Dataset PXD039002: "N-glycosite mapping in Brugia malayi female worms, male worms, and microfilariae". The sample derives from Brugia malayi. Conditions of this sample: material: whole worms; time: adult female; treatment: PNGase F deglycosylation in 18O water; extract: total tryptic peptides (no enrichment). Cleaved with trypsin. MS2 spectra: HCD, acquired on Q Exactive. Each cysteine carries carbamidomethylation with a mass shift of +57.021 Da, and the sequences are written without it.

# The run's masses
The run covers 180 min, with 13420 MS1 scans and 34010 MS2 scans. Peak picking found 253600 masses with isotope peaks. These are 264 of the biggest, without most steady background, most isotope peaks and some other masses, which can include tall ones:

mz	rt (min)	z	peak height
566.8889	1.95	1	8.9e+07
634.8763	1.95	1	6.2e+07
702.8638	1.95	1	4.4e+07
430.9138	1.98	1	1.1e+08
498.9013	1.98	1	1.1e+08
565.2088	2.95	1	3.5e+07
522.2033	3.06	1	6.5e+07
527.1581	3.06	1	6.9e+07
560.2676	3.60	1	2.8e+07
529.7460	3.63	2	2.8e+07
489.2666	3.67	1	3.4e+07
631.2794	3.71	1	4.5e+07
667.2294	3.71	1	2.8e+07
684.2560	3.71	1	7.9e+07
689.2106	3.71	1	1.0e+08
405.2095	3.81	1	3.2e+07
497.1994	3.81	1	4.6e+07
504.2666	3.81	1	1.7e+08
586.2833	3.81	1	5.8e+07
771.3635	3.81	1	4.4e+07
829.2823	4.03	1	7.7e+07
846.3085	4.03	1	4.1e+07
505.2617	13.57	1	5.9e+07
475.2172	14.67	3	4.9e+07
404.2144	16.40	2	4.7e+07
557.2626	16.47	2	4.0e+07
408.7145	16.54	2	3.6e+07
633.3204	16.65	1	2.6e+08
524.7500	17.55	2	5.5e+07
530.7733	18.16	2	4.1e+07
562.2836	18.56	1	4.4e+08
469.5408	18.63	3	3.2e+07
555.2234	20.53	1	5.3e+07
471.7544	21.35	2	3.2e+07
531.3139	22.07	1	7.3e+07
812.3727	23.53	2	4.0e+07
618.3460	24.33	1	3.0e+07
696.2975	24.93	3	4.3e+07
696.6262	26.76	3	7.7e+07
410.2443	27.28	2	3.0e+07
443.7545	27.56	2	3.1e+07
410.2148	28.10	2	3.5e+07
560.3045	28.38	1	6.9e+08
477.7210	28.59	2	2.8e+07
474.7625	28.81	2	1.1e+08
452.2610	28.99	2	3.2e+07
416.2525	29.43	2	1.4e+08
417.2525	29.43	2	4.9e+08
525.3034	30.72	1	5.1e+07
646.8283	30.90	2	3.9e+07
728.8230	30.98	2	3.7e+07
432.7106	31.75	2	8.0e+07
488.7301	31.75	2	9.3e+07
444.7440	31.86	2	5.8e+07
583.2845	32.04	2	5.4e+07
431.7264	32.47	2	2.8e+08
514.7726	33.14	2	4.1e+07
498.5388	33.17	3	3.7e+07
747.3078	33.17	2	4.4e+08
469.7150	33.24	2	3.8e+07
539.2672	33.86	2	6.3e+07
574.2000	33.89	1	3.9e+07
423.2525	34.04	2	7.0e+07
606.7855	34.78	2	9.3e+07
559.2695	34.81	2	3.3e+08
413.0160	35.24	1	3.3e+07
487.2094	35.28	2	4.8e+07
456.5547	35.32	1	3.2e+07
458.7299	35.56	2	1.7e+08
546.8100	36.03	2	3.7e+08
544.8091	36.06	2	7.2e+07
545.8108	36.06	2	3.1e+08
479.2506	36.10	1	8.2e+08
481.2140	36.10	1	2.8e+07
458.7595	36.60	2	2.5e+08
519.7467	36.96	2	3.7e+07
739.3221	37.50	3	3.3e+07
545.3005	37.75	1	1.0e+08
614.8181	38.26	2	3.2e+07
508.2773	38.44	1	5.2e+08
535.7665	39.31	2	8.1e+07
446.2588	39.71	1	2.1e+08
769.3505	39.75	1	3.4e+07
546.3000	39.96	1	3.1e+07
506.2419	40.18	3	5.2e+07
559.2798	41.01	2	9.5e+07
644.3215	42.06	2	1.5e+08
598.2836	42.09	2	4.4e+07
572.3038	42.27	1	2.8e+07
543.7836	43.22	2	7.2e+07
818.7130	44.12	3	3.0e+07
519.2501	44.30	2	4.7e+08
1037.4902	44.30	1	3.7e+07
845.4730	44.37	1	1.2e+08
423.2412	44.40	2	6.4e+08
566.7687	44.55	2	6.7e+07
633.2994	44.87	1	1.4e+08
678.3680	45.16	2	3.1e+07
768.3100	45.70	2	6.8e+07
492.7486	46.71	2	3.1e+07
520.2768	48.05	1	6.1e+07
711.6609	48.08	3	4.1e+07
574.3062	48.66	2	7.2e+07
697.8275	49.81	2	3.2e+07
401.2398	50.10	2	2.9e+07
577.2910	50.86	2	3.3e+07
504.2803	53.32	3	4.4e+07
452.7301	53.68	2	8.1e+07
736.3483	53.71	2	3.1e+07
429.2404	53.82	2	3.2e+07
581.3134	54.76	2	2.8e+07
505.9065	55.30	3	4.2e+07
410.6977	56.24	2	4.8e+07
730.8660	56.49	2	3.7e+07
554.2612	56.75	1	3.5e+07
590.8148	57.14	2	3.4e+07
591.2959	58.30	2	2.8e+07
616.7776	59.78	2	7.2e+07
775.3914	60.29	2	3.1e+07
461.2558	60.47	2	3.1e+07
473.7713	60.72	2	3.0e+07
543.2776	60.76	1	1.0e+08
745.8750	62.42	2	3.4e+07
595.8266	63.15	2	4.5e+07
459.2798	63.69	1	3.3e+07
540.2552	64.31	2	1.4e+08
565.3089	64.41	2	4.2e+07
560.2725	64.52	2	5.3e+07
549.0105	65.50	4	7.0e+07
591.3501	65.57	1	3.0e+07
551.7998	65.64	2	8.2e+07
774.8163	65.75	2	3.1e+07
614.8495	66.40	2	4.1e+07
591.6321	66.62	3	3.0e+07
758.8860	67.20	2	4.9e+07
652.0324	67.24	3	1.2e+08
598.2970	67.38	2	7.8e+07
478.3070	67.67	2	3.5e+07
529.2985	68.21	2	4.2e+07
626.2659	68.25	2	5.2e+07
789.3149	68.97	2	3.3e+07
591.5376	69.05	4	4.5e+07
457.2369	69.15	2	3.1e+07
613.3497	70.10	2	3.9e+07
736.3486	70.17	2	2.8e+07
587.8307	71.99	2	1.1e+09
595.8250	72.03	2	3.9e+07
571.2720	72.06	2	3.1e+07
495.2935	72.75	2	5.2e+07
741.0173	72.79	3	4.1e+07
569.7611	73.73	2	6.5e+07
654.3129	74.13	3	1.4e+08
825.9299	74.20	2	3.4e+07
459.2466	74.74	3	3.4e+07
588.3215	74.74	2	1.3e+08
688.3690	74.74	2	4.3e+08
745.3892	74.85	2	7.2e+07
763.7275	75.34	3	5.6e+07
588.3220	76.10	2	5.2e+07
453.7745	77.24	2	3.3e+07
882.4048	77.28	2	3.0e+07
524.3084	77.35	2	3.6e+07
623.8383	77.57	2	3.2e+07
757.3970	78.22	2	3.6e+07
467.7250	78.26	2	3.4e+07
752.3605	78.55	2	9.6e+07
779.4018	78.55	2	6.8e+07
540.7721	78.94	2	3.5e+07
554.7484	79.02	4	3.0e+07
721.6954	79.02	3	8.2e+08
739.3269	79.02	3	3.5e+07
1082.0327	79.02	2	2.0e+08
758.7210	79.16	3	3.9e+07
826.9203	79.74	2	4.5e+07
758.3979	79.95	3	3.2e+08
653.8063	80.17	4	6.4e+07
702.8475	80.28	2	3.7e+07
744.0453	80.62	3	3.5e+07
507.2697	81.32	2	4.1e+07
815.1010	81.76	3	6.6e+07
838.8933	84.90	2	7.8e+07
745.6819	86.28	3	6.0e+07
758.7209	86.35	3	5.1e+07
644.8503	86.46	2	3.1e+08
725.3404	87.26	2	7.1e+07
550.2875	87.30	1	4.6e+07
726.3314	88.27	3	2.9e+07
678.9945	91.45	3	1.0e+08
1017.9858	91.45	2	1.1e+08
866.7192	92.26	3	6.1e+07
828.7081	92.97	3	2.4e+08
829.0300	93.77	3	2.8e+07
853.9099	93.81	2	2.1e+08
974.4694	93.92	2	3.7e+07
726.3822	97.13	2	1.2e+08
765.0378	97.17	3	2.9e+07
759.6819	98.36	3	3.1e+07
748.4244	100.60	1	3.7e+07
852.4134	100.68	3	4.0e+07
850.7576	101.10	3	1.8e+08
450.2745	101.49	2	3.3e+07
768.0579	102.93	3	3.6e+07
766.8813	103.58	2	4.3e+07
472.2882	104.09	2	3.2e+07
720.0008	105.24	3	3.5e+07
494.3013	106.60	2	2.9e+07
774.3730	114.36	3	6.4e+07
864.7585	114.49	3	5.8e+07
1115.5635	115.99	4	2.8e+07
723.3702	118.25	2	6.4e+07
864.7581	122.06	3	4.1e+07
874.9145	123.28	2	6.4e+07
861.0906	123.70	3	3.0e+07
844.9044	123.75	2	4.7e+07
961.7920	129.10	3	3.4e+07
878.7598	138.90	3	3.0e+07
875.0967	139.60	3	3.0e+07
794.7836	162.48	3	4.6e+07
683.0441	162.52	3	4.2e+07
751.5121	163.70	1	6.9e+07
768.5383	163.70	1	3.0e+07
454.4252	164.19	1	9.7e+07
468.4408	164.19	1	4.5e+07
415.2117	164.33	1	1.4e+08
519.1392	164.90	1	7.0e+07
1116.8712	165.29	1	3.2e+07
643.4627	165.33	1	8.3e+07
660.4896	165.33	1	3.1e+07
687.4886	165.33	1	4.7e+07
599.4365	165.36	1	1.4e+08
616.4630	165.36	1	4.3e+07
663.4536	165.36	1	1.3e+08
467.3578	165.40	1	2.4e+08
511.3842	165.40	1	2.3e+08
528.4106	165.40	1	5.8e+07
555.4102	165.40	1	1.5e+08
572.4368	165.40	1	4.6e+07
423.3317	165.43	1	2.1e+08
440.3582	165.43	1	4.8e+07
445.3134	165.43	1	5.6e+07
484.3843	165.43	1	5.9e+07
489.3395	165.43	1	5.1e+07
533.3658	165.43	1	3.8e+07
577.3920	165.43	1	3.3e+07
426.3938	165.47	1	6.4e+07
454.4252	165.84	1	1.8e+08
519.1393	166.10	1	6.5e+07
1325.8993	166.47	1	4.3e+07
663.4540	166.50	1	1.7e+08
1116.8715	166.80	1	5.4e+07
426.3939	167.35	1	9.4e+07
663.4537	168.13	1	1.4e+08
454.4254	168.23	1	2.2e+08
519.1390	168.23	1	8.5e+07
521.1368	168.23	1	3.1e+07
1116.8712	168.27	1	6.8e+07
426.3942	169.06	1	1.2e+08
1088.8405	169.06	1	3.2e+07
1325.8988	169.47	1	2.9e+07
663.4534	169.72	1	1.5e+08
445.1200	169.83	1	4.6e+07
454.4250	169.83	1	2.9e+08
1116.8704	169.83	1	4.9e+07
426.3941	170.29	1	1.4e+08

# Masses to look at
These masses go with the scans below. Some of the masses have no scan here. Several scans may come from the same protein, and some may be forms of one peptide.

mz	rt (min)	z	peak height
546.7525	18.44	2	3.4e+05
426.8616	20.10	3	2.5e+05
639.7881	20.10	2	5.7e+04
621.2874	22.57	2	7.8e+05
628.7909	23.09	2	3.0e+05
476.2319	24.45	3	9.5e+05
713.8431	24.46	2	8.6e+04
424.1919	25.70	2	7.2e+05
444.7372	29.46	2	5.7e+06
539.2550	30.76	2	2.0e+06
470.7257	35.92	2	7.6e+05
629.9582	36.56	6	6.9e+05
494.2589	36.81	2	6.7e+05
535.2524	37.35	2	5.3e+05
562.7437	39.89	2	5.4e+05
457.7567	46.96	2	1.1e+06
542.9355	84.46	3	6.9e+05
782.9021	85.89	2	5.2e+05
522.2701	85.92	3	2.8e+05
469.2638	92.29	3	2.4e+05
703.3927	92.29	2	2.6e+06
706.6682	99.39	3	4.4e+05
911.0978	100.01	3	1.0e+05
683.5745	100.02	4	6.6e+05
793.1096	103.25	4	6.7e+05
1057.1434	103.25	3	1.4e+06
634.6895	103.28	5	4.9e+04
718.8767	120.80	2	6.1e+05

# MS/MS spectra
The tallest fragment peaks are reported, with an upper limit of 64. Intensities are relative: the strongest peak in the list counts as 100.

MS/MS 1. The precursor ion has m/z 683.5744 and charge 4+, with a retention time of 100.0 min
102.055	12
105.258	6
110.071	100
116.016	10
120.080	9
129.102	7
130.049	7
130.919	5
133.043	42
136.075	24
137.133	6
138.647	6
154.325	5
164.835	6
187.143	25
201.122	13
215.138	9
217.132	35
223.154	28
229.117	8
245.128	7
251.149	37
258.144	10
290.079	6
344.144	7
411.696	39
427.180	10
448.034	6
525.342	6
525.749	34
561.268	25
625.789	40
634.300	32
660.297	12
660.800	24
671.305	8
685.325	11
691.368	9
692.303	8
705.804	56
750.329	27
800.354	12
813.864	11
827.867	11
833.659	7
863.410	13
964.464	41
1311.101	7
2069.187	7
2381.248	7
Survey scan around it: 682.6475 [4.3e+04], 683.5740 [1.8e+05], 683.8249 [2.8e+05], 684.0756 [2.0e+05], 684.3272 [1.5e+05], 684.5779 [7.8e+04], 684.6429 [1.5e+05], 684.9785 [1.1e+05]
Possible peptides:
#1 HLAEYAHVEAECPFITLDDLMEK, 0.99
From: Asparagine--tRNA ligase, cytoplasmic (Bma-nars-1.6, A0A4E9FJW9)
Interpreted peaks:
- Imm-H, 110.071
- b12++, 705.804
- Imm-C(cam), 133.043
- y8, 964.464
- b11++, 625.789
- b7++, 411.696
- b2, 251.149
- internal PF-CO, 217.132
- b9++, 525.749
- a2, 223.154
- y6, 750.329
- b10++, 561.268
- internal IT-CO, 187.143
- Imm-Y, 136.075
- y7, 863.410
- internal VE-CO, 201.122
- Imm-E, 102.055
- b6, 685.325
- b14++, 827.867
- y2-H2O, 258.144
- internal IT, 215.138
- Imm-F, 120.080
- internal VE, 229.117
- y1-H2O, 129.102
- internal PF, 245.128
- internal LDD, 344.144
- internal EC, 290.079

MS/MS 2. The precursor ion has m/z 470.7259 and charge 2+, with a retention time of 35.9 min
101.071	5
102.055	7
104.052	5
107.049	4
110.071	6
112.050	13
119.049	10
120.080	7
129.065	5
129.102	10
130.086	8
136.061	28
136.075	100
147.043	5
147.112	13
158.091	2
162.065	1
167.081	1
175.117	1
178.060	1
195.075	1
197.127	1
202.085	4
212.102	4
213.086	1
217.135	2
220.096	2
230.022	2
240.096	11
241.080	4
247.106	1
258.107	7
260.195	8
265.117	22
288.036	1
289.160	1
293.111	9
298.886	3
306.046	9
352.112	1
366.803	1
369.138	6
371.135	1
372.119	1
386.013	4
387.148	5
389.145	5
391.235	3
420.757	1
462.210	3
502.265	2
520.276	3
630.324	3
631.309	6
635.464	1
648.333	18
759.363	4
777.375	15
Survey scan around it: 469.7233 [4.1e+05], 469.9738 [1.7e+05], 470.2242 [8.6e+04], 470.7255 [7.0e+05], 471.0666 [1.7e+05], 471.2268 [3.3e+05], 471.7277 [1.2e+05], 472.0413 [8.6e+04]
Possible peptides:
#1 YEQEMLK, 0.99
From: Asparagine--tRNA ligase, cytoplasmic (Bma-nars-1.6, A0A4E9FJW9)
Interpreted peaks:
- Imm-Y, 136.075
- a2, 265.117
- y5, 648.333
- y6, 777.375
- y1, 147.112
- internal EQ-H2O, 240.096
- y1-H2O, 129.102
- b2, 293.111
- y1-NH3, 130.086
- y2, 260.195
- Imm-E, 102.055
- internal EQ, 258.107
- y5-NH3, 631.309
- internal EQE-H2O, 369.138
- internal QEM, 389.145
- Imm-M, 104.052
- Imm-Q, 101.071
- internal EQE, 387.148
- y6-H2O, 759.363
- y5-H2O, 630.324
- y3, 391.235
- y4, 520.276
- precursor-NH3++, 462.210
- y4-H2O, 502.265
- internal QEM-H2O, 371.135

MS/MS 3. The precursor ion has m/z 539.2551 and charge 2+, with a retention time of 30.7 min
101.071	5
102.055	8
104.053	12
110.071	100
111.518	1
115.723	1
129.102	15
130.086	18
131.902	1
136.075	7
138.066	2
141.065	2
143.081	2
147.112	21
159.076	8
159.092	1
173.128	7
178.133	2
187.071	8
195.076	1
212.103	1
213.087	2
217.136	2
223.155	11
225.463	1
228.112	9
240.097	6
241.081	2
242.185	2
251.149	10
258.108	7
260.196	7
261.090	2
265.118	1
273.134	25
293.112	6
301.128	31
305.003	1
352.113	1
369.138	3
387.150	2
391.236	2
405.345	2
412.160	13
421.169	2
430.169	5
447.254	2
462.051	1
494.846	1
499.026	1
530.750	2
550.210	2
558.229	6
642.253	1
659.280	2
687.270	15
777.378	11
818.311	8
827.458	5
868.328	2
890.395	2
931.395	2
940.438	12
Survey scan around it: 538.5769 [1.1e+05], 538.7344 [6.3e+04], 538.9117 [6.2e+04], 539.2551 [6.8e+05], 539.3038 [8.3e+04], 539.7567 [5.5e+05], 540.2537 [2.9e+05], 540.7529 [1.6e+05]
Against scan 2, this peptide measures about 137.06 Da heavier. Recurring here: scan 2's y1, y2, y3 and y6. Shifted by that mass: that scan's b2 to 430.169 (b3 here).
Possible peptides:
#1 HYEQEMLK, 0.99
From: Asparagine--tRNA ligase, cytoplasmic (Bma-nars-1.6, A0A4E9FJW9)
Interpreted peaks:
- Imm-H, 110.071
- b2, 301.128
- a2, 273.134
- y1, 147.112
- y1-NH3, 130.086
- y1-H2O, 129.102
- b5, 687.270
- b3-H2O, 412.160
- Imm-M, 104.053
- y7, 940.438
- y6, 777.378
- b6, 818.311
- Imm-E, 102.055
- internal EQ, 258.108
- y2, 260.196
- Imm-Y, 136.075
- internal EQ-H2O, 240.097
- b4, 558.229
- internal YE, 293.112
- b3, 430.169
- Imm-Q, 101.071
- internal EQE-H2O, 369.138
- a5, 659.280
- internal YEQ, 421.169
- internal YEQE, 550.210
- y3, 391.236
- internal EM, 261.090
- b7, 931.395
- internal EQE, 387.150
- y2-H2O, 242.185
- internal YE-CO, 265.118

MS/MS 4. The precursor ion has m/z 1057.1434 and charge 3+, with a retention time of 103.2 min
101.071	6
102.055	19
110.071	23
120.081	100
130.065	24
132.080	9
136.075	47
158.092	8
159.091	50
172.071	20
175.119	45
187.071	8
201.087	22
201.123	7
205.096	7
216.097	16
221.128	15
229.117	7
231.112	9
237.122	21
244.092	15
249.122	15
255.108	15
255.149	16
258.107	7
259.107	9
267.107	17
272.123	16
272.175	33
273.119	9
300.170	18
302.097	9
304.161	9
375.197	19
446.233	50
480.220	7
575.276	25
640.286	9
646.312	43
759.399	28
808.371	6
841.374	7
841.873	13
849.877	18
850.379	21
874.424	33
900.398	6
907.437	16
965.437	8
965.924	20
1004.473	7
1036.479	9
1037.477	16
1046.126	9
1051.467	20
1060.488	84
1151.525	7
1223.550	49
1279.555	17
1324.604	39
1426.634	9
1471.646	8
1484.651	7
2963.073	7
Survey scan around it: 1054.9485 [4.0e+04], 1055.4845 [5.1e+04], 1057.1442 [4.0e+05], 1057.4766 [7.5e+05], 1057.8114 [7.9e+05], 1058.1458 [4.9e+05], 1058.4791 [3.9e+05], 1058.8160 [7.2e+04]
Possible peptides:
#1 WLQEHNVENEFGNTFTYGEDIAEAAER, 0.99
From: Asparagine--tRNA ligase, cytoplasmic (Bma-nars-1.6, A0A4E9FJW9)
Interpreted peaks:
- Imm-F, 120.081
- y10, 1060.488
- y4, 446.233
- Imm-W, 159.091
- y11, 1223.550
- Imm-Y, 136.075
- y1, 175.119
- y6, 646.312
- y12, 1324.604
- y8, 874.424
- a2, 272.175
- y7, 759.399
- y5, 575.276
- Imm-H, 110.071
- internal AE, 201.087
- b14++ isotope, 850.379
- internal GN, 172.071
- precursor-NH3+++, 1051.467
- y3, 375.197
- Imm-E, 102.055
- b14++, 849.877
- b2, 300.170
- b10, 1279.555
- internal EH, 267.107
- internal NT, 216.097
- b7, 907.437
- internal AEA, 272.123
- internal TF, 249.122
- internal GNT-H2O, 255.108
- internal TF-CO, 221.128
- internal EN, 244.092
- internal GED, 302.097
- b10++, 640.286
- b11, 1426.634
- y2, 304.161
- internal GNT, 273.119
- b8, 1036.479
- internal TF-H2O, 231.112
- internal GE, 187.071
- y1-NH3, 158.092
- internal VE-CO, 201.123
- internal QE, 258.107
- internal EHNV, 480.220
- internal FG, 205.096
- internal VE, 229.117
- b6, 808.371
- Imm-Q, 101.071

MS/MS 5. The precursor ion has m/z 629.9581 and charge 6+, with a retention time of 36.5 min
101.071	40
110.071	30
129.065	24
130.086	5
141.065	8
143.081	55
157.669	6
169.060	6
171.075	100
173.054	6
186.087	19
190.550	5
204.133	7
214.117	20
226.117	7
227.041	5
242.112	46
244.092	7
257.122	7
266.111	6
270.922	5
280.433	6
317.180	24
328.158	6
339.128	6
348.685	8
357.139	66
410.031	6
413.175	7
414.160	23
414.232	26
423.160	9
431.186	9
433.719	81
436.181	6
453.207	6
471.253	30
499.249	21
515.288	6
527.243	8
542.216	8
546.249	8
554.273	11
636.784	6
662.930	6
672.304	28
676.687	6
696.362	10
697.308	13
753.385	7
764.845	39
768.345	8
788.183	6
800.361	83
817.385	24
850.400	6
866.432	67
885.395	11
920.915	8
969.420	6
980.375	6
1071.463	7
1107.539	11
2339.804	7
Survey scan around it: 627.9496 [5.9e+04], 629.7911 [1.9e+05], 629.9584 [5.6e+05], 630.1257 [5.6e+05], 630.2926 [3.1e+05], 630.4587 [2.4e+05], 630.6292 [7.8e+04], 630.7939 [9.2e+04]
Possible peptides: unassigned

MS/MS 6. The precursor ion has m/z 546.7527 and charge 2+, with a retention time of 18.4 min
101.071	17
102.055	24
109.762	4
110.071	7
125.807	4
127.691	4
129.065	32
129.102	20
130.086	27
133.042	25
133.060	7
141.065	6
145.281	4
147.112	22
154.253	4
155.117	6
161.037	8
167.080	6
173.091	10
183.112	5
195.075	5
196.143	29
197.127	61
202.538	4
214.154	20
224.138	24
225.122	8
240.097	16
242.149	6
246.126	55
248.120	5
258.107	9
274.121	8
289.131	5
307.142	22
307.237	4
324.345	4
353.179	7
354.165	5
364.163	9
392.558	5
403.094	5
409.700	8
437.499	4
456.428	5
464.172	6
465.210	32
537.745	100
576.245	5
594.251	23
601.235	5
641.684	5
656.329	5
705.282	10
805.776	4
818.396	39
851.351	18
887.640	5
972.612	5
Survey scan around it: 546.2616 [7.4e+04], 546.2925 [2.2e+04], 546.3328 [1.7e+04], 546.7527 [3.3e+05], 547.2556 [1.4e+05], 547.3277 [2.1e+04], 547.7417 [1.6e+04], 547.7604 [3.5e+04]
Possible peptides:
#1 QLEQETGCK, 0.99
From: BMA-ASD-2 (bma-asd-2, A0A0K0JKU9)
Interpreted peaks:
- precursor-H2O++, 537.745
- y4, 465.210
- y1-NH3, 130.086
- Imm-C(cam), 133.042
- b2-H2O, 224.138
- Imm-E, 102.055
- y5, 594.251
- y1, 147.112
- y2, 307.142
- y1-H2O, 129.102
- a2, 214.154
- y7, 851.351
- a1, 101.071
- internal EQ-H2O, 240.097
- y6-NH3, 705.282
- y3, 364.163
- internal EQ, 258.107
- b2-NH3, 225.122
- b3-H2O, 353.179
- b2, 242.149
- y2-H2O, 289.131
- y5-H2O, 576.245
- b3-NH3, 354.165

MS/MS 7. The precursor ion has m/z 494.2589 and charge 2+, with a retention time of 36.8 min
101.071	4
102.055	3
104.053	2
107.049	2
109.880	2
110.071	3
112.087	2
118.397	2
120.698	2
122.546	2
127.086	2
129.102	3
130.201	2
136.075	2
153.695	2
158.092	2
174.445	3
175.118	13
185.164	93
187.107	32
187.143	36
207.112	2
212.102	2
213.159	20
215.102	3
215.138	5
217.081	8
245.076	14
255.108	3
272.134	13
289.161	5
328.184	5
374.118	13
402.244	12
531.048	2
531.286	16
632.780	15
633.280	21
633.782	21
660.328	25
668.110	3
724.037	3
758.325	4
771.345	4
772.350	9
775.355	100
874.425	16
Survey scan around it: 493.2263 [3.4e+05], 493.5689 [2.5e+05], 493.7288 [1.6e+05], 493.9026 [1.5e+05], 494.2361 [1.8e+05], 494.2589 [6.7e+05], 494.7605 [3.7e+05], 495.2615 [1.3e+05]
Possible peptides:
#1 LVDEEINR, 0.99
From: a variant or close relative of BMA-ASD-2 (bma-asd-2, A0A0K0JKU9)
Interpreted peaks:
- y6, 775.355
- a2, 185.164
- internal VD-CO, 187.107
- y5, 660.328
- b2, 213.159
- y4, 531.286
- y7, 874.425
- internal DE, 245.076
- y2-NH3, 272.134
- y1, 175.118
- internal DEE, 374.118
- y3, 402.244
- internal DE-CO, 217.081
- y2, 289.161
- b3, 328.184
- y6-NH3, 758.325
- Imm-E, 102.055
- internal VD, 215.102
- Imm-R-NH3, 112.087
- y1-NH3, 158.092

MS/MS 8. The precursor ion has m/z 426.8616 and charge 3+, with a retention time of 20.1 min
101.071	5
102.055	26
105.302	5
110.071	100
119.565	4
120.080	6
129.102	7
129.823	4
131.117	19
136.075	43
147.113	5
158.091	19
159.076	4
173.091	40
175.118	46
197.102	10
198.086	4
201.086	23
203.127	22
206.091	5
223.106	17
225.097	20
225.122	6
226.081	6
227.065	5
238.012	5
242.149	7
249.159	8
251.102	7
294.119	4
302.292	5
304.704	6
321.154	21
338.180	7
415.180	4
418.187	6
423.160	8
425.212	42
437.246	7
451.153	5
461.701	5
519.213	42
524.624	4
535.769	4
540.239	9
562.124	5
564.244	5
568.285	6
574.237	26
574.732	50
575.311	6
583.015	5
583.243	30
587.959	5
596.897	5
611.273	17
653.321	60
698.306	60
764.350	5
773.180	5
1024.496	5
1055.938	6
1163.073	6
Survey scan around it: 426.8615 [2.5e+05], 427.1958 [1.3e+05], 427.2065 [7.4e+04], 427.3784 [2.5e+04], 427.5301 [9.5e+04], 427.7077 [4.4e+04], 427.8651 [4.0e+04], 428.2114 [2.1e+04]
Possible peptides:
#1 LQDSHSADSYR, 0.99
From: Bm7673 (Bm7673, A0A0K0JTD0)
Interpreted peaks:
- Imm-H, 110.071
- y6, 698.306
- y10-NH3++, 574.732
- y1, 175.118
- Imm-Y, 136.075
- y9++, 519.213
- y3, 425.212
- y10++, 583.243
- y10-H2O++, 574.237
- y2-NH3, 321.154
- internal SH, 225.097
- y1-NH3, 158.091
- y5, 611.273
- internal SY-CO, 223.106
- internal SH-CO, 197.102
- y4, 540.239
- y2, 338.180
- b2, 242.149
- internal SY, 251.102
- b2-NH3, 225.122
- y7++, 418.187
- Imm-Q, 101.071
- y8++, 461.701
- internal SA, 159.076

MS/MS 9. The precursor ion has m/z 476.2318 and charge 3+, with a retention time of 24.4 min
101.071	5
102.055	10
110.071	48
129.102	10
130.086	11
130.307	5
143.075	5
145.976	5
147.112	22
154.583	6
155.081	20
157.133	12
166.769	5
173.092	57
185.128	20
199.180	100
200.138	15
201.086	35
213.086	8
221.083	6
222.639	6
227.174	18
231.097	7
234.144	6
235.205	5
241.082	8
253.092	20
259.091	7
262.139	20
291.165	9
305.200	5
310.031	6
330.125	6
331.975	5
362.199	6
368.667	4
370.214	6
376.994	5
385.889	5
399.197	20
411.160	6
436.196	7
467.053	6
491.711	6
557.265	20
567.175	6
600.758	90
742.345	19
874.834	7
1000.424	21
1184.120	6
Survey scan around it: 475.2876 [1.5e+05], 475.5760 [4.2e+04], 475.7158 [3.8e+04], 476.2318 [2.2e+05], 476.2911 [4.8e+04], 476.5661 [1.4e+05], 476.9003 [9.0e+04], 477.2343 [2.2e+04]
Possible peptides:
#1 LIAEEEGQSAHDK, 0.99
From: Bm7673 (Bm7673, A0A0K0JTD0)
Interpreted peaks:
- a2, 199.180
- y11++, 600.758
- internal AE-CO, 173.092
- Imm-H, 110.071
- internal AE, 201.086
- y1, 147.112
- y9, 1000.424
- internal IA, 185.128
- y3, 399.197
- internal HD, 253.092
- y2, 262.139
- y5, 557.265
- y7, 742.345
- b2, 227.174
- internal IA-CO, 157.133
- y1-NH3, 130.086
- y1-H2O, 129.102
- Imm-E, 102.055
- internal EE-H2O, 241.082
- internal EE-CO, 231.097
- internal EE, 259.091
- y8++, 436.196
- y9-H2O++, 491.711
- internal SAHD, 411.160
- Imm-Q, 101.071

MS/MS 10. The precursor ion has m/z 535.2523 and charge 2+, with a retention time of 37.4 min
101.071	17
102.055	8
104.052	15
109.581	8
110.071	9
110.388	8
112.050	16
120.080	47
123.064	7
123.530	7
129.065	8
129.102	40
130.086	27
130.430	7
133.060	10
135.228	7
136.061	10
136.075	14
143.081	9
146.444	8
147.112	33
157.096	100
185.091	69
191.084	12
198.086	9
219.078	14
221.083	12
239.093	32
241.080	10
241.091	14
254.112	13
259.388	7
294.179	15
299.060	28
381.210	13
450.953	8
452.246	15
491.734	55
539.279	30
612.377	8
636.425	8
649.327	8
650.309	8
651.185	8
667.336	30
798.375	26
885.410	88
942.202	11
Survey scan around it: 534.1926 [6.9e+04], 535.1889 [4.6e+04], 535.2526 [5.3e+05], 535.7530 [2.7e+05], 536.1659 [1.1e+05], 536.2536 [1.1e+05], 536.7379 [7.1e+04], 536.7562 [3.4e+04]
Possible peptides:
#1 SPSMQSASFK, 0.99
From: Bm7673 (Bm7673, A0A0K0JTD0)
Interpreted peaks:
- a2, 157.096
- y8, 885.410
- b2, 185.091
- y9++, 491.734
- Imm-F, 120.080
- y1-H2O, 129.102
- y1, 147.112
- y6, 667.336
- y5, 539.279
- y1-NH3, 130.086
- y7, 798.375
- Imm-Q, 101.071
- y4, 452.246
- Imm-M, 104.052
- y2, 294.179
- internal SM, 219.078
- y3, 381.210
- b3-H2O, 254.112
- internal SM-CO, 191.084
- y6-H2O, 649.327
- y6-NH3, 650.309

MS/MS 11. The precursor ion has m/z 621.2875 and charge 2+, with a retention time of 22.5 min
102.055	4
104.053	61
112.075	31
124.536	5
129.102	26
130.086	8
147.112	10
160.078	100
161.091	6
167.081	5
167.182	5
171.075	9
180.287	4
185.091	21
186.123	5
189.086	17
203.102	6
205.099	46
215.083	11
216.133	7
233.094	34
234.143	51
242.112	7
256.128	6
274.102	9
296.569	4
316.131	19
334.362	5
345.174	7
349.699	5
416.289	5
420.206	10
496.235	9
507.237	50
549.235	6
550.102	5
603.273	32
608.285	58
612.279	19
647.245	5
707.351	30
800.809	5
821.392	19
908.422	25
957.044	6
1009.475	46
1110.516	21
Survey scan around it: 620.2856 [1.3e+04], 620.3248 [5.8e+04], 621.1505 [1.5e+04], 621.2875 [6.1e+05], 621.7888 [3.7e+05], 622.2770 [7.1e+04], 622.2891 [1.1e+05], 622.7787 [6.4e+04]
Possible peptides:
#1 MTTSNVTSGESK, 0.99
From: Bm7673 (Bm7673, A0A0K0JTD0)
Interpreted peaks:
- Imm-M, 104.053
- y6, 608.285
- y2, 234.143
- y5, 507.237
- a2, 205.099
- y10, 1009.475
- b2, 233.094
- y7, 707.351
- y1-H2O, 129.102
- y9, 908.422
- internal TT-H2O, 185.091
- y11, 1110.516
- y8, 821.392
- b3-H2O, 316.131
- precursor-H2O++, 612.279
- internal TS, 189.086
- b2-H2O, 215.083
- y1, 147.112
- y4, 420.206
- y10-H2O++, 496.235
- internal TS-H2O, 171.075
- internal SGE, 274.102
- y1-NH3, 130.086
- y3-H2O, 345.174
- y2-H2O, 216.133
- internal TT, 203.102
- internal TS-CO, 161.091
- Imm-E, 102.055

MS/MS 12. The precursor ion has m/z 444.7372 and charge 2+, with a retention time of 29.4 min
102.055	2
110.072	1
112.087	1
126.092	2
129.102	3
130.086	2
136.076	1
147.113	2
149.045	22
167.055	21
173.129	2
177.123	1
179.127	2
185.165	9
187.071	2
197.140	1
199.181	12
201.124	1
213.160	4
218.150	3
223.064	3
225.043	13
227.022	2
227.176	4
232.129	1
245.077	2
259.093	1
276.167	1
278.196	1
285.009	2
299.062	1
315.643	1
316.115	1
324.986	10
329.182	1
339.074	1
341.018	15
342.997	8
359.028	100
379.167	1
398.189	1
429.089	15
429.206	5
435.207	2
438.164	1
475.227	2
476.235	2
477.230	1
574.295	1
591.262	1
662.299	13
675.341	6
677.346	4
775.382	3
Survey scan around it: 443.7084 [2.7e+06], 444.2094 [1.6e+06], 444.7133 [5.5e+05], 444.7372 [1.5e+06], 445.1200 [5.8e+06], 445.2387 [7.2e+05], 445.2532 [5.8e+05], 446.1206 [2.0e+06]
Possible peptides:
#1 LLADEEAK, 0.90
From: Asparagine--tRNA ligase, cytoplasmic (Bma-nars-1.6, A0A4E9FJW9)
Interpreted peaks:
- y6, 662.299
- a2, 199.181
- b2, 227.176
- y2, 218.150
- y7, 775.382
- y1-H2O, 129.102
- y1, 147.113
- y1-NH3, 130.086
- y4, 476.235
- Imm-E, 102.055
- y3-H2O, 329.182
- y5, 591.262
- y2-NH3, 201.124

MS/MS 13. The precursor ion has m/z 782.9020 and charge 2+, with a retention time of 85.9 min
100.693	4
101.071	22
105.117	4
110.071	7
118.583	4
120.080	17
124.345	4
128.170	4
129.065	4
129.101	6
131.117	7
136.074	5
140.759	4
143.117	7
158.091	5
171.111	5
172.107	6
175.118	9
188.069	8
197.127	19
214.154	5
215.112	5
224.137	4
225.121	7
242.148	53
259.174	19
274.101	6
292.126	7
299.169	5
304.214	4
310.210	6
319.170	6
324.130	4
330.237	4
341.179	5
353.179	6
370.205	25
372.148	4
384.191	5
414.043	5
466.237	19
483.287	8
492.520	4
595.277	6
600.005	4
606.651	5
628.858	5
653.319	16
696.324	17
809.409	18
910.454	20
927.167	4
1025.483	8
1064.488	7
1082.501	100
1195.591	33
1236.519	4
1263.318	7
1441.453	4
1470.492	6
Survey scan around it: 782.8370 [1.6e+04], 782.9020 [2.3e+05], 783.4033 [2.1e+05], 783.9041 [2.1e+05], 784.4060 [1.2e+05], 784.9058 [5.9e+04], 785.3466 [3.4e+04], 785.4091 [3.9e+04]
Possible peptides:
#1 AGLQIGDTITEFSGR, 0.99
From: Bm7673 (Bm7673, A0A0K0JTD0)
Interpreted peaks:
- y10, 1082.501
- b3, 242.148
- y11, 1195.591
- b4, 370.205
- a2, 101.071
- y8, 910.454
- y4, 466.237
- y7, 809.409
- y6, 696.324
- Imm-F, 120.080
- y12-H2O++, 653.319
- y1, 175.118
- b5, 483.287
- y9, 1025.483
- internal GL-CO, 143.117
- y10-H2O, 1064.488
- internal FSG, 292.126
- b4-NH3, 353.179
- y5, 595.277
- y3, 319.170
- internal GDT, 274.101
- y1-NH3, 158.091
- internal GL, 171.111
- internal GLQ, 299.169
- a3, 214.154
- y2-NH3, 215.112
- b2, 129.065
- b3-H2O, 224.137

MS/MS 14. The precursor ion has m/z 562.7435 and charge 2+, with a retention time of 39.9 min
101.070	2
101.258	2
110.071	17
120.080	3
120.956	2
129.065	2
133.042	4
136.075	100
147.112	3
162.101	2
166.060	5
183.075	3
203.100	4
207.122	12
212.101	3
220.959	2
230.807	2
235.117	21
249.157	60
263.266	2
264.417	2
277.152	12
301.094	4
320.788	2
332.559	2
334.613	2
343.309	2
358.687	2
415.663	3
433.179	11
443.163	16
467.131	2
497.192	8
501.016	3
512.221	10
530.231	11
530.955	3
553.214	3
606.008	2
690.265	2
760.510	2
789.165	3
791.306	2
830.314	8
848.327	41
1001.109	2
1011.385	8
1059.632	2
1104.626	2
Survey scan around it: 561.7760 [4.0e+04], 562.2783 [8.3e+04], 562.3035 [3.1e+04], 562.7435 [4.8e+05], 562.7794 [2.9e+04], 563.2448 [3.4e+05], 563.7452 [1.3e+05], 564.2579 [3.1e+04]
Possible peptides:
#1 LYGTCPHGGY, 0.99
From: Asparagine--tRNA ligase, cytoplasmic (Bma-nars-1.6, A0A4E9FJW9)
Interpreted peaks:
- Imm-Y, 136.075
- a2, 249.157
- y8, 848.327
- internal PH, 235.117
- Imm-H, 110.071
- b2, 277.152
- internal PH-CO, 207.122
- y5, 530.231
- y4, 433.179
- y9-H2O++, 497.192
- y9, 1011.385
- y8-H2O, 830.314
- Imm-C(cam), 133.042
- y8-H2O++, 415.663
- y7, 791.306
- y6, 690.265

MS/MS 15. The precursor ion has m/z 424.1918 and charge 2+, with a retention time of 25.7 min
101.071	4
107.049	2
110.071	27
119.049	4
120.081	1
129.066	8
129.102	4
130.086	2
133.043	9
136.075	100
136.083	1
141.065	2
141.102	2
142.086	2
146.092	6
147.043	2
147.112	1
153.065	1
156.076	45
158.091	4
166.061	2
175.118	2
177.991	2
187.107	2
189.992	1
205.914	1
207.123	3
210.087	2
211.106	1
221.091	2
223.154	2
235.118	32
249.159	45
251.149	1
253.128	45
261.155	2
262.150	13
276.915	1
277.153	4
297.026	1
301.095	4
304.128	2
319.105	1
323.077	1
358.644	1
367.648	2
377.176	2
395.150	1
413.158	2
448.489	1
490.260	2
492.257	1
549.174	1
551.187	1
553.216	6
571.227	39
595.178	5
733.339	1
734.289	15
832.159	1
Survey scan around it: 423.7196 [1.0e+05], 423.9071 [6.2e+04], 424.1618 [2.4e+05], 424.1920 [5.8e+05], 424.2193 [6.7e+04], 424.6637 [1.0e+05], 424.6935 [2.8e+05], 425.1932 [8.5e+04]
Relative to scan 14, the neutral mass is about 277.10 Da lighter. The peaks in common include scan 14's b2. Shifted by that mass: scan 14's y4 to 156.076 (y1 here), y5 to 253.128 (y2 here), y6 to 413.158 (y3 here), y8 to 571.227 (y5 here), y9 to 734.289 (y6 here).
Possible peptides:
#1 LYGTCPH, 0.95
From: Asparagine--tRNA ligase, cytoplasmic (Bma-nars-1.6, A0A4E9FJW9)
Interpreted peaks:
- Imm-Y, 136.075
- y1, 156.076
- a2, 249.159
- y2, 253.128
- y5, 571.227
- y2-H2O, 235.118
- Imm-H, 110.071
- y6, 734.289
- Imm-C(cam), 133.043
- y5-H2O, 553.216
- b2, 277.153
- internal GTC-H2O, 301.095
- y3, 413.158
- y6++, 367.648
- internal YG, 221.091
- internal GTC, 319.105
- y3-H2O, 395.150
- y6-H2O++, 358.644

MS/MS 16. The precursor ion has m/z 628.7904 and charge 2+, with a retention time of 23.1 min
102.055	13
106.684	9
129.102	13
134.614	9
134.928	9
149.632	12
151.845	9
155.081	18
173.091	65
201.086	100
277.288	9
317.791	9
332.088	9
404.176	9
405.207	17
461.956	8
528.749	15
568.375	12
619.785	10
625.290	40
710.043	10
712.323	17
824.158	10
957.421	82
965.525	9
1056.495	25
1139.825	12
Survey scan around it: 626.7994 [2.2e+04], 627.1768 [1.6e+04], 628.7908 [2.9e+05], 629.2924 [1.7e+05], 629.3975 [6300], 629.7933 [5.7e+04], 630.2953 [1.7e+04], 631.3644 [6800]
Possible peptides:
#1 AEVGSTSGYGSGGK, 0.90
From: Bm7673 (Bm7673, A0A0K0JTD0)
Interpreted peaks:
- b2, 201.086
- y11, 957.421
- a2, 173.091
- y7, 625.290
- y12, 1056.495
- y8, 712.323
- y5, 405.207
- y12++, 528.749
- Imm-E, 102.055
- y1-H2O, 129.102
- precursor-H2O++, 619.785

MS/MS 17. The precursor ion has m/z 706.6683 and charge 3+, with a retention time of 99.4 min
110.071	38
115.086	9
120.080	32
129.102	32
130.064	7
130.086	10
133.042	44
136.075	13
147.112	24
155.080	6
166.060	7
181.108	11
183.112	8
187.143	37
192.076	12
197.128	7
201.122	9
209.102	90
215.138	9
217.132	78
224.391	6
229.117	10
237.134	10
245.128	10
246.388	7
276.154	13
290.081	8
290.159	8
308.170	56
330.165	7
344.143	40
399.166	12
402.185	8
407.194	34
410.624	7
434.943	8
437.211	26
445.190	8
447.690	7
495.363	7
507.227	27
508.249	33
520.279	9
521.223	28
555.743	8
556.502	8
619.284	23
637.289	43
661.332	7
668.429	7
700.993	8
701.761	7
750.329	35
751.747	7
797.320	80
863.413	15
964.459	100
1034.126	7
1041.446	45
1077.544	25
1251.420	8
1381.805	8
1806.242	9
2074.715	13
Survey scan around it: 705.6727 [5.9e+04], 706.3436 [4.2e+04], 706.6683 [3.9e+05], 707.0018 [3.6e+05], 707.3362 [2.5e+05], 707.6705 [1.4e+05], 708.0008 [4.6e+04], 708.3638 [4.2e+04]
Against scan 1, this peptide measures about 613.29 Da lighter. Shared peaks include that scan's y6, y7 and y8. Moved by the same mass, divided by the ion's charge: that scan's b12++ to 399.166 (b7++ here), b14++ to 521.223 (b9++ here).
Possible peptides:
#1 AHVEAECPFITLDDLMEK, 0.99
From: Asparagine--tRNA ligase, cytoplasmic (Bma-nars-1.6, A0A4E9FJW9)
Interpreted peaks:
- y8, 964.459
- b2, 209.102
- b7, 797.320
- internal PF-CO, 217.132
- b3, 308.170
- b9, 1041.446
- Imm-C(cam), 133.042
- b6, 637.289
- internal LDD, 344.143
- Imm-H, 110.071
- internal IT-CO, 187.143
- y6, 750.329
- y3, 407.194
- b5, 508.249
- y1-H2O, 129.102
- Imm-F, 120.080
- b9++, 521.223
- b4, 437.211
- y9, 1077.544
- y1, 147.112
- b6-H2O, 619.284
- y7, 863.413
- y2, 276.154
- b7++, 399.166
- a2, 181.108
- internal PF, 245.128
- internal HV, 237.134
- internal VE, 229.117
- y1-NH3, 130.086
- internal VE-CO, 201.122
- internal IT, 215.138
- y4, 520.279
- internal EC, 290.081
- precursor-NH3+++, 700.993
- internal TLDD, 445.190
- b3-H2O, 290.159
- y11++, 661.332
- internal TLD, 330.165
- b8++, 447.690
- internal IT-H2O, 197.128

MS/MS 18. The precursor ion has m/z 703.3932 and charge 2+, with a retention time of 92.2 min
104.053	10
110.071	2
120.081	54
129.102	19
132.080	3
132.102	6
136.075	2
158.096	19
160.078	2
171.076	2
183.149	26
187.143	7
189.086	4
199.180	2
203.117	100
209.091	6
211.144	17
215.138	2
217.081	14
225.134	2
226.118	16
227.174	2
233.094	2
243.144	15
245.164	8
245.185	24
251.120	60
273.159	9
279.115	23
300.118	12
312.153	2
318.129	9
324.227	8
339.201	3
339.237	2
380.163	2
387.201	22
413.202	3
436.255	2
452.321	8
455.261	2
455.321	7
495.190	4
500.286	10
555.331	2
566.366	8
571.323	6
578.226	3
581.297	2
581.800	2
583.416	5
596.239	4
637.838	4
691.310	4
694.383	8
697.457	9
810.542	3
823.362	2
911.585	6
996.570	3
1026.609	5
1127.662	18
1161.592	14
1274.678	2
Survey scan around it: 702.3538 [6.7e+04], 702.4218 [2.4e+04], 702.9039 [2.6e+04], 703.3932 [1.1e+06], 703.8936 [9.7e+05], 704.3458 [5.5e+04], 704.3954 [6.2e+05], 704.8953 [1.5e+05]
Possible peptides:
#1 FMTDTINKPILL, 0.99
From: Asparagine--tRNA ligase, cytoplasmic (Bma-nars-1.6, A0A4E9FJW9)
Interpreted peaks:
- a2, 251.120
- Imm-F, 120.081
- internal PI-CO, 183.149
- y2, 245.185
- b2, 279.115
- y10, 1127.662
- internal PI, 211.144
- internal NK, 243.144
- internal TD, 217.081
- b10, 1161.592
- internal TDT-H2O, 300.118
- Imm-M, 104.053
- y6, 697.457
- internal TDT, 318.129
- precursor-H2O++, 694.383
- internal PIL, 324.227
- internal KPIL, 452.321
- y4, 455.321
- internal TI-CO, 187.143
- y1, 132.102
- y8, 911.585
- y9, 1026.609
- y5, 583.416
- b4, 495.190
- internal TD-CO, 189.086
- b11++, 637.838
- b5, 596.239
- b6-H2O, 691.310
- b5-H2O, 578.226
- y7, 810.542
- b7, 823.362
- internal TI, 215.138
- internal MT, 233.094
- internal KPI, 339.237
- y2-H2O, 227.174
- b10++ isotope, 581.800
- b3, 380.163
- b11, 1274.678
- b10++, 581.297
- y10-H2O++, 555.331

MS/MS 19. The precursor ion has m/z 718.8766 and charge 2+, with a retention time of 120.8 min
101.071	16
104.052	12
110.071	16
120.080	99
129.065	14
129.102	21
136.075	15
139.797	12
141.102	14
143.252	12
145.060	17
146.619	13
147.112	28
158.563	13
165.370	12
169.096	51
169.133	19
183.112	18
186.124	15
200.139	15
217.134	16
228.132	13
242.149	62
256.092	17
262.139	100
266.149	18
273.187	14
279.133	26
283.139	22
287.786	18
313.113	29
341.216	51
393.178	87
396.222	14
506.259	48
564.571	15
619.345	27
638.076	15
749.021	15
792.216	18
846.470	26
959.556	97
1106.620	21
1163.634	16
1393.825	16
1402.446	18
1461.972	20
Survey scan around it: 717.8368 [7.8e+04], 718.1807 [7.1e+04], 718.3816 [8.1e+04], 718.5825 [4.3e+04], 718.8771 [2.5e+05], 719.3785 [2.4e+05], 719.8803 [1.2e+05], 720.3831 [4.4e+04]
Possible peptides:
#1 DGTGFLQVLLMDK, 0.99
From: Asparagine--tRNA ligase, cytoplasmic (Bma-nars-1.6, A0A4E9FJW9)
Interpreted peaks:
- y2, 262.139
- Imm-F, 120.080
- y8, 959.556
- y3, 393.178
- internal LQ, 242.149
- internal LQV, 341.216
- y4, 506.259
- b4-H2O, 313.113
- y1, 147.112
- y5, 619.345
- y7, 846.470
- y1-H2O, 129.102
- y9, 1106.620
- b3-H2O, 256.092
- a2, 145.060
- Imm-Q, 101.071
- y10, 1163.634
- internal QV-CO, 200.139
- internal QV, 228.132
- Imm-M, 104.052

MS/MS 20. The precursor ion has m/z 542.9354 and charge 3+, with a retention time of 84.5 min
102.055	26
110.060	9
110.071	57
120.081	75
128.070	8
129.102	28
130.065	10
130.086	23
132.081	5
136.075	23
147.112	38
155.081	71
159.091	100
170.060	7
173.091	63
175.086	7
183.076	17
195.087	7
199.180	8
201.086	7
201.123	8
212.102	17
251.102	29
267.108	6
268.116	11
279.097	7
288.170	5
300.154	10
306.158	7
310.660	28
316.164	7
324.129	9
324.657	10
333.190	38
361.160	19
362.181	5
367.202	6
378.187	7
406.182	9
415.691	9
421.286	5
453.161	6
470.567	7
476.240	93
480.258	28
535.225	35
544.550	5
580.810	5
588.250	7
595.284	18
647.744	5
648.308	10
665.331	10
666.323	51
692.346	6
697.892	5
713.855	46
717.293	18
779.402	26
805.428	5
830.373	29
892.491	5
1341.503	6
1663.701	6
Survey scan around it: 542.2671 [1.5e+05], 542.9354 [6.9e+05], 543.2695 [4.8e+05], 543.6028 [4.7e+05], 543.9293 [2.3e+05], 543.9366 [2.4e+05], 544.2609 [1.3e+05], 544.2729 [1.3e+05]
Possible peptides:
#1 EAPNGHELIADFWK, 0.99
From: Asparagine--tRNA ligase, cytoplasmic (Bma-nars-1.6, A0A4E9FJW9)
Interpreted peaks:
- Imm-W, 159.091
- y12+++, 476.240
- Imm-F, 120.081
- a2, 173.091
- Imm-H, 110.071
- y5, 666.323
- y12++, 713.855
- y2, 333.190
- y1, 147.112
- internal PNGHE, 535.225
- b8-H2O, 830.373
- y1-H2O, 129.102
- y3, 480.258
- a1, 102.055
- y6, 779.402
- y1-NH3, 130.086
- b7-H2O, 717.293
- y4, 595.284
- internal PN, 212.102
- b2-H2O, 183.076
- y11++, 665.331
- internal IAD, 300.154
- y5-H2O, 648.308
- y5-H2O++, 324.657
- internal PNGH, 406.182
- b8-H2O++, 415.691
- internal GHE, 324.129
- y2-NH3, 316.164
- b6-H2O, 588.250
- internal GH, 195.087
- b2, 201.086
- internal HE, 267.108
- y7, 892.491

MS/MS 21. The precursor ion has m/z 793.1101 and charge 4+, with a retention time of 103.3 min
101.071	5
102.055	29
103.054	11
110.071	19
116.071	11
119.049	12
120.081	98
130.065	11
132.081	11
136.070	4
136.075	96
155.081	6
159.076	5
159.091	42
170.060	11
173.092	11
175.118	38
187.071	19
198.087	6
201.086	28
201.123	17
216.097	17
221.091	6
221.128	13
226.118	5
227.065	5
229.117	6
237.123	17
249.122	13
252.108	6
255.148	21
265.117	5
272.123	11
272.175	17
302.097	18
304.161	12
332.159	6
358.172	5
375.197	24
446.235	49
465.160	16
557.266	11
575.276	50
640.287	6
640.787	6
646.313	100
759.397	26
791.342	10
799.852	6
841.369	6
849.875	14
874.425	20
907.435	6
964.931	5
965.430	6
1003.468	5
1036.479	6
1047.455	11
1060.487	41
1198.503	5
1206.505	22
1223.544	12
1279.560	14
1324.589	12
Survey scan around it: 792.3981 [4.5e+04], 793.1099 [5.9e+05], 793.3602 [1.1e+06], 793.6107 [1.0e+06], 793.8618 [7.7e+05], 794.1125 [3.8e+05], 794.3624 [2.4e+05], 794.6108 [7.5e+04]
The same neutral mass as scan 4, in a different charge state and at about the same time. Shared peaks include scan 4's y4, y5, y6, y7, y8, y10, y11 and y12.
Possible peptides:
#1 WLQEHNVENEFGNTFTYGEDIAEAAER, 0.99
From: Asparagine--tRNA ligase, cytoplasmic (Bma-nars-1.6, A0A4E9FJW9)
Interpreted peaks:
- y6, 646.313
- Imm-F, 120.081
- Imm-Y, 136.075
- y5, 575.276
- y4, 446.235
- Imm-W, 159.091
- y10, 1060.487
- y1, 175.118
- Imm-E, 102.055
- internal AE, 201.086
- y7, 759.397
- y3, 375.197
- y8, 874.425
- Imm-H, 110.071
- internal GE, 187.071
- internal GED, 302.097
- internal TY-CO, 237.123
- internal VE-CO, 201.123
- internal NT, 216.097
- a2, 272.175
- internal YGED, 465.160
- b14++, 849.875
- b10, 1279.560
- internal TF, 249.122
- internal TF-CO, 221.128
- y2, 304.161
- y11, 1223.544
- y12, 1324.589
- internal AE-CO, 173.092
- b4, 557.266
- internal AEA, 272.123
- b6-NH3, 791.342
- b16-H2O++ isotope, 965.430
- internal VE, 229.117
- internal HN, 252.108
- b10++ isotope, 640.787
- b10++, 640.287
- b7, 907.435
- b14-NH3++, 841.369
- b8, 1036.479
- internal YG, 221.091
- internal NT-H2O, 198.087
- y3-NH3, 358.172
- internal GE-CO, 159.076
- internal TY, 265.117
- Imm-Q, 101.071
- y9, 1003.468
- b16-H2O++, 964.931

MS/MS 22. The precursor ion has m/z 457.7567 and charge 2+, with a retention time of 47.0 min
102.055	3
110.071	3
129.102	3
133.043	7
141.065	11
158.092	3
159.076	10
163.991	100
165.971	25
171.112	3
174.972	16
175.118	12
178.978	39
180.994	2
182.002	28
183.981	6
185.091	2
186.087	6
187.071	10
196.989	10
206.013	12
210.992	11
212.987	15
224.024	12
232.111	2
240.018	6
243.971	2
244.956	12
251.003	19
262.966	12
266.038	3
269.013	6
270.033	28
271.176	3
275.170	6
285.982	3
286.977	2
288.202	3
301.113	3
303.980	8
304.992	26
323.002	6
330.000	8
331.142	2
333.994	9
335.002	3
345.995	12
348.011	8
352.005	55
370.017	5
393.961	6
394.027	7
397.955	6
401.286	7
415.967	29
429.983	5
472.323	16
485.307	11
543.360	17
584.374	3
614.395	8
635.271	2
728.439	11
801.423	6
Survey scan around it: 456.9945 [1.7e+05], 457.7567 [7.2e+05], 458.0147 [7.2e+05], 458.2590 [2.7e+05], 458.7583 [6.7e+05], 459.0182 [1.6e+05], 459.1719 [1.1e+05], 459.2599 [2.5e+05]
Possible peptides:
#1 GENAAALLR, 0.90
From: Asparagine--tRNA ligase, cytoplasmic (Bma-nars-1.6, A0A4E9FJW9)
Interpreted peaks:
- y5, 543.360
- y4, 472.323
- y1, 175.118
- y7, 728.439
- a2, 159.076
- b2, 187.071
- y6, 614.395
- y3, 401.286
- y2, 288.202
- Imm-E, 102.055
- y1-NH3, 158.092
- b3, 301.113
- y2-NH3, 271.176

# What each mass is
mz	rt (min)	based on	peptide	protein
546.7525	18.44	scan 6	QLEQETGCK	bma-asd-2
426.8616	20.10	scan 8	LQDSHSADSYR	Bm7673 (A0A0K0JTD0)
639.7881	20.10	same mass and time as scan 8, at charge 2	LQDSHSADSYR	Bm7673 (A0A0K0JTD0)
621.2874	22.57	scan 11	MTTSNVTSGESK	Bm7673 (A0A0K0JTD0)
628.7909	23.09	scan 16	AEVGSTSGYGSGGK	Bm7673 (A0A0K0JTD0)
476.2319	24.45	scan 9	LIAEEEGQSAHDK	Bm7673 (A0A0K0JTD0)
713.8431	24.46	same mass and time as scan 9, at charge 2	LIAEEEGQSAHDK	Bm7673 (A0A0K0JTD0)
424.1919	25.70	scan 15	LYGTCPH	Bma-nars-1.6
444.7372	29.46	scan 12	LLADEEAK	Bma-nars-1.6
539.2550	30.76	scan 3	HYEQEMLK	Bma-nars-1.6
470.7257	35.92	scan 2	YEQEMLK	Bma-nars-1.6
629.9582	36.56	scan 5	unassigned	-
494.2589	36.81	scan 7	LVDEEINR	a variant or close relative of bma-asd-2
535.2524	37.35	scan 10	SPSMQSASFK	Bm7673 (A0A0K0JTD0)
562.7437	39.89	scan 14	LYGTCPHGGY	Bma-nars-1.6
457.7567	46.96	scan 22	GENAAALLR	Bma-nars-1.6
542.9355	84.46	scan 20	EAPNGHELIADFWK	Bma-nars-1.6
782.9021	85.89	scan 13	AGLQIGDTITEFSGR	Bm7673 (A0A0K0JTD0)
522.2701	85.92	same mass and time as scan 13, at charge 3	AGLQIGDTITEFSGR	Bm7673 (A0A0K0JTD0)
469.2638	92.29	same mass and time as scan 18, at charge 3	FMTDTINKPILL	Bma-nars-1.6
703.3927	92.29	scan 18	FMTDTINKPILL	Bma-nars-1.6
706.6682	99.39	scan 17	AHVEAECPFITLDDLMEK	Bma-nars-1.6
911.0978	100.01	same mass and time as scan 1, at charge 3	HLAEYAHVEAECPFITLDDLMEK	Bma-nars-1.6
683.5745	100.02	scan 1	HLAEYAHVEAECPFITLDDLMEK	Bma-nars-1.6
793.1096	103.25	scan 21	WLQEHNVENEFGNTFTYGEDIAEAAER	Bma-nars-1.6
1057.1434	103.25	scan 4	WLQEHNVENEFGNTFTYGEDIAEAAER	Bma-nars-1.6
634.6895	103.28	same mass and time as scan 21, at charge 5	WLQEHNVENEFGNTFTYGEDIAEAAER	Bma-nars-1.6
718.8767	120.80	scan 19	DGTGFLQVLLMDK	Bma-nars-1.6

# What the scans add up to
- Scans 1, 2, 3, 4, 12, 14, 15, 17, 18, 19, 20, 21 and 22: 12 peptides of Asparagine--tRNA ligase, cytoplasmic (Bma-nars-1.6, A0A4E9FJW9). These scans cover residues 65-72, 150-162, 192-205, 238-246, 330-352, 364-371, 399-437 and 507-516 of its 724 residues.
- Scans 6 and 7: 2 peptides of BMA-ASD-2 (bma-asd-2, A0A0K0JKU9) or of its close relatives.
- Scans 8, 9, 10, 11, 13 and 16: 6 peptides of Bm7673 (Bm7673, A0A0K0JTD0). These scans cover residues 45-59, 188-212, 236-247 and 363-385 of its 396 residues.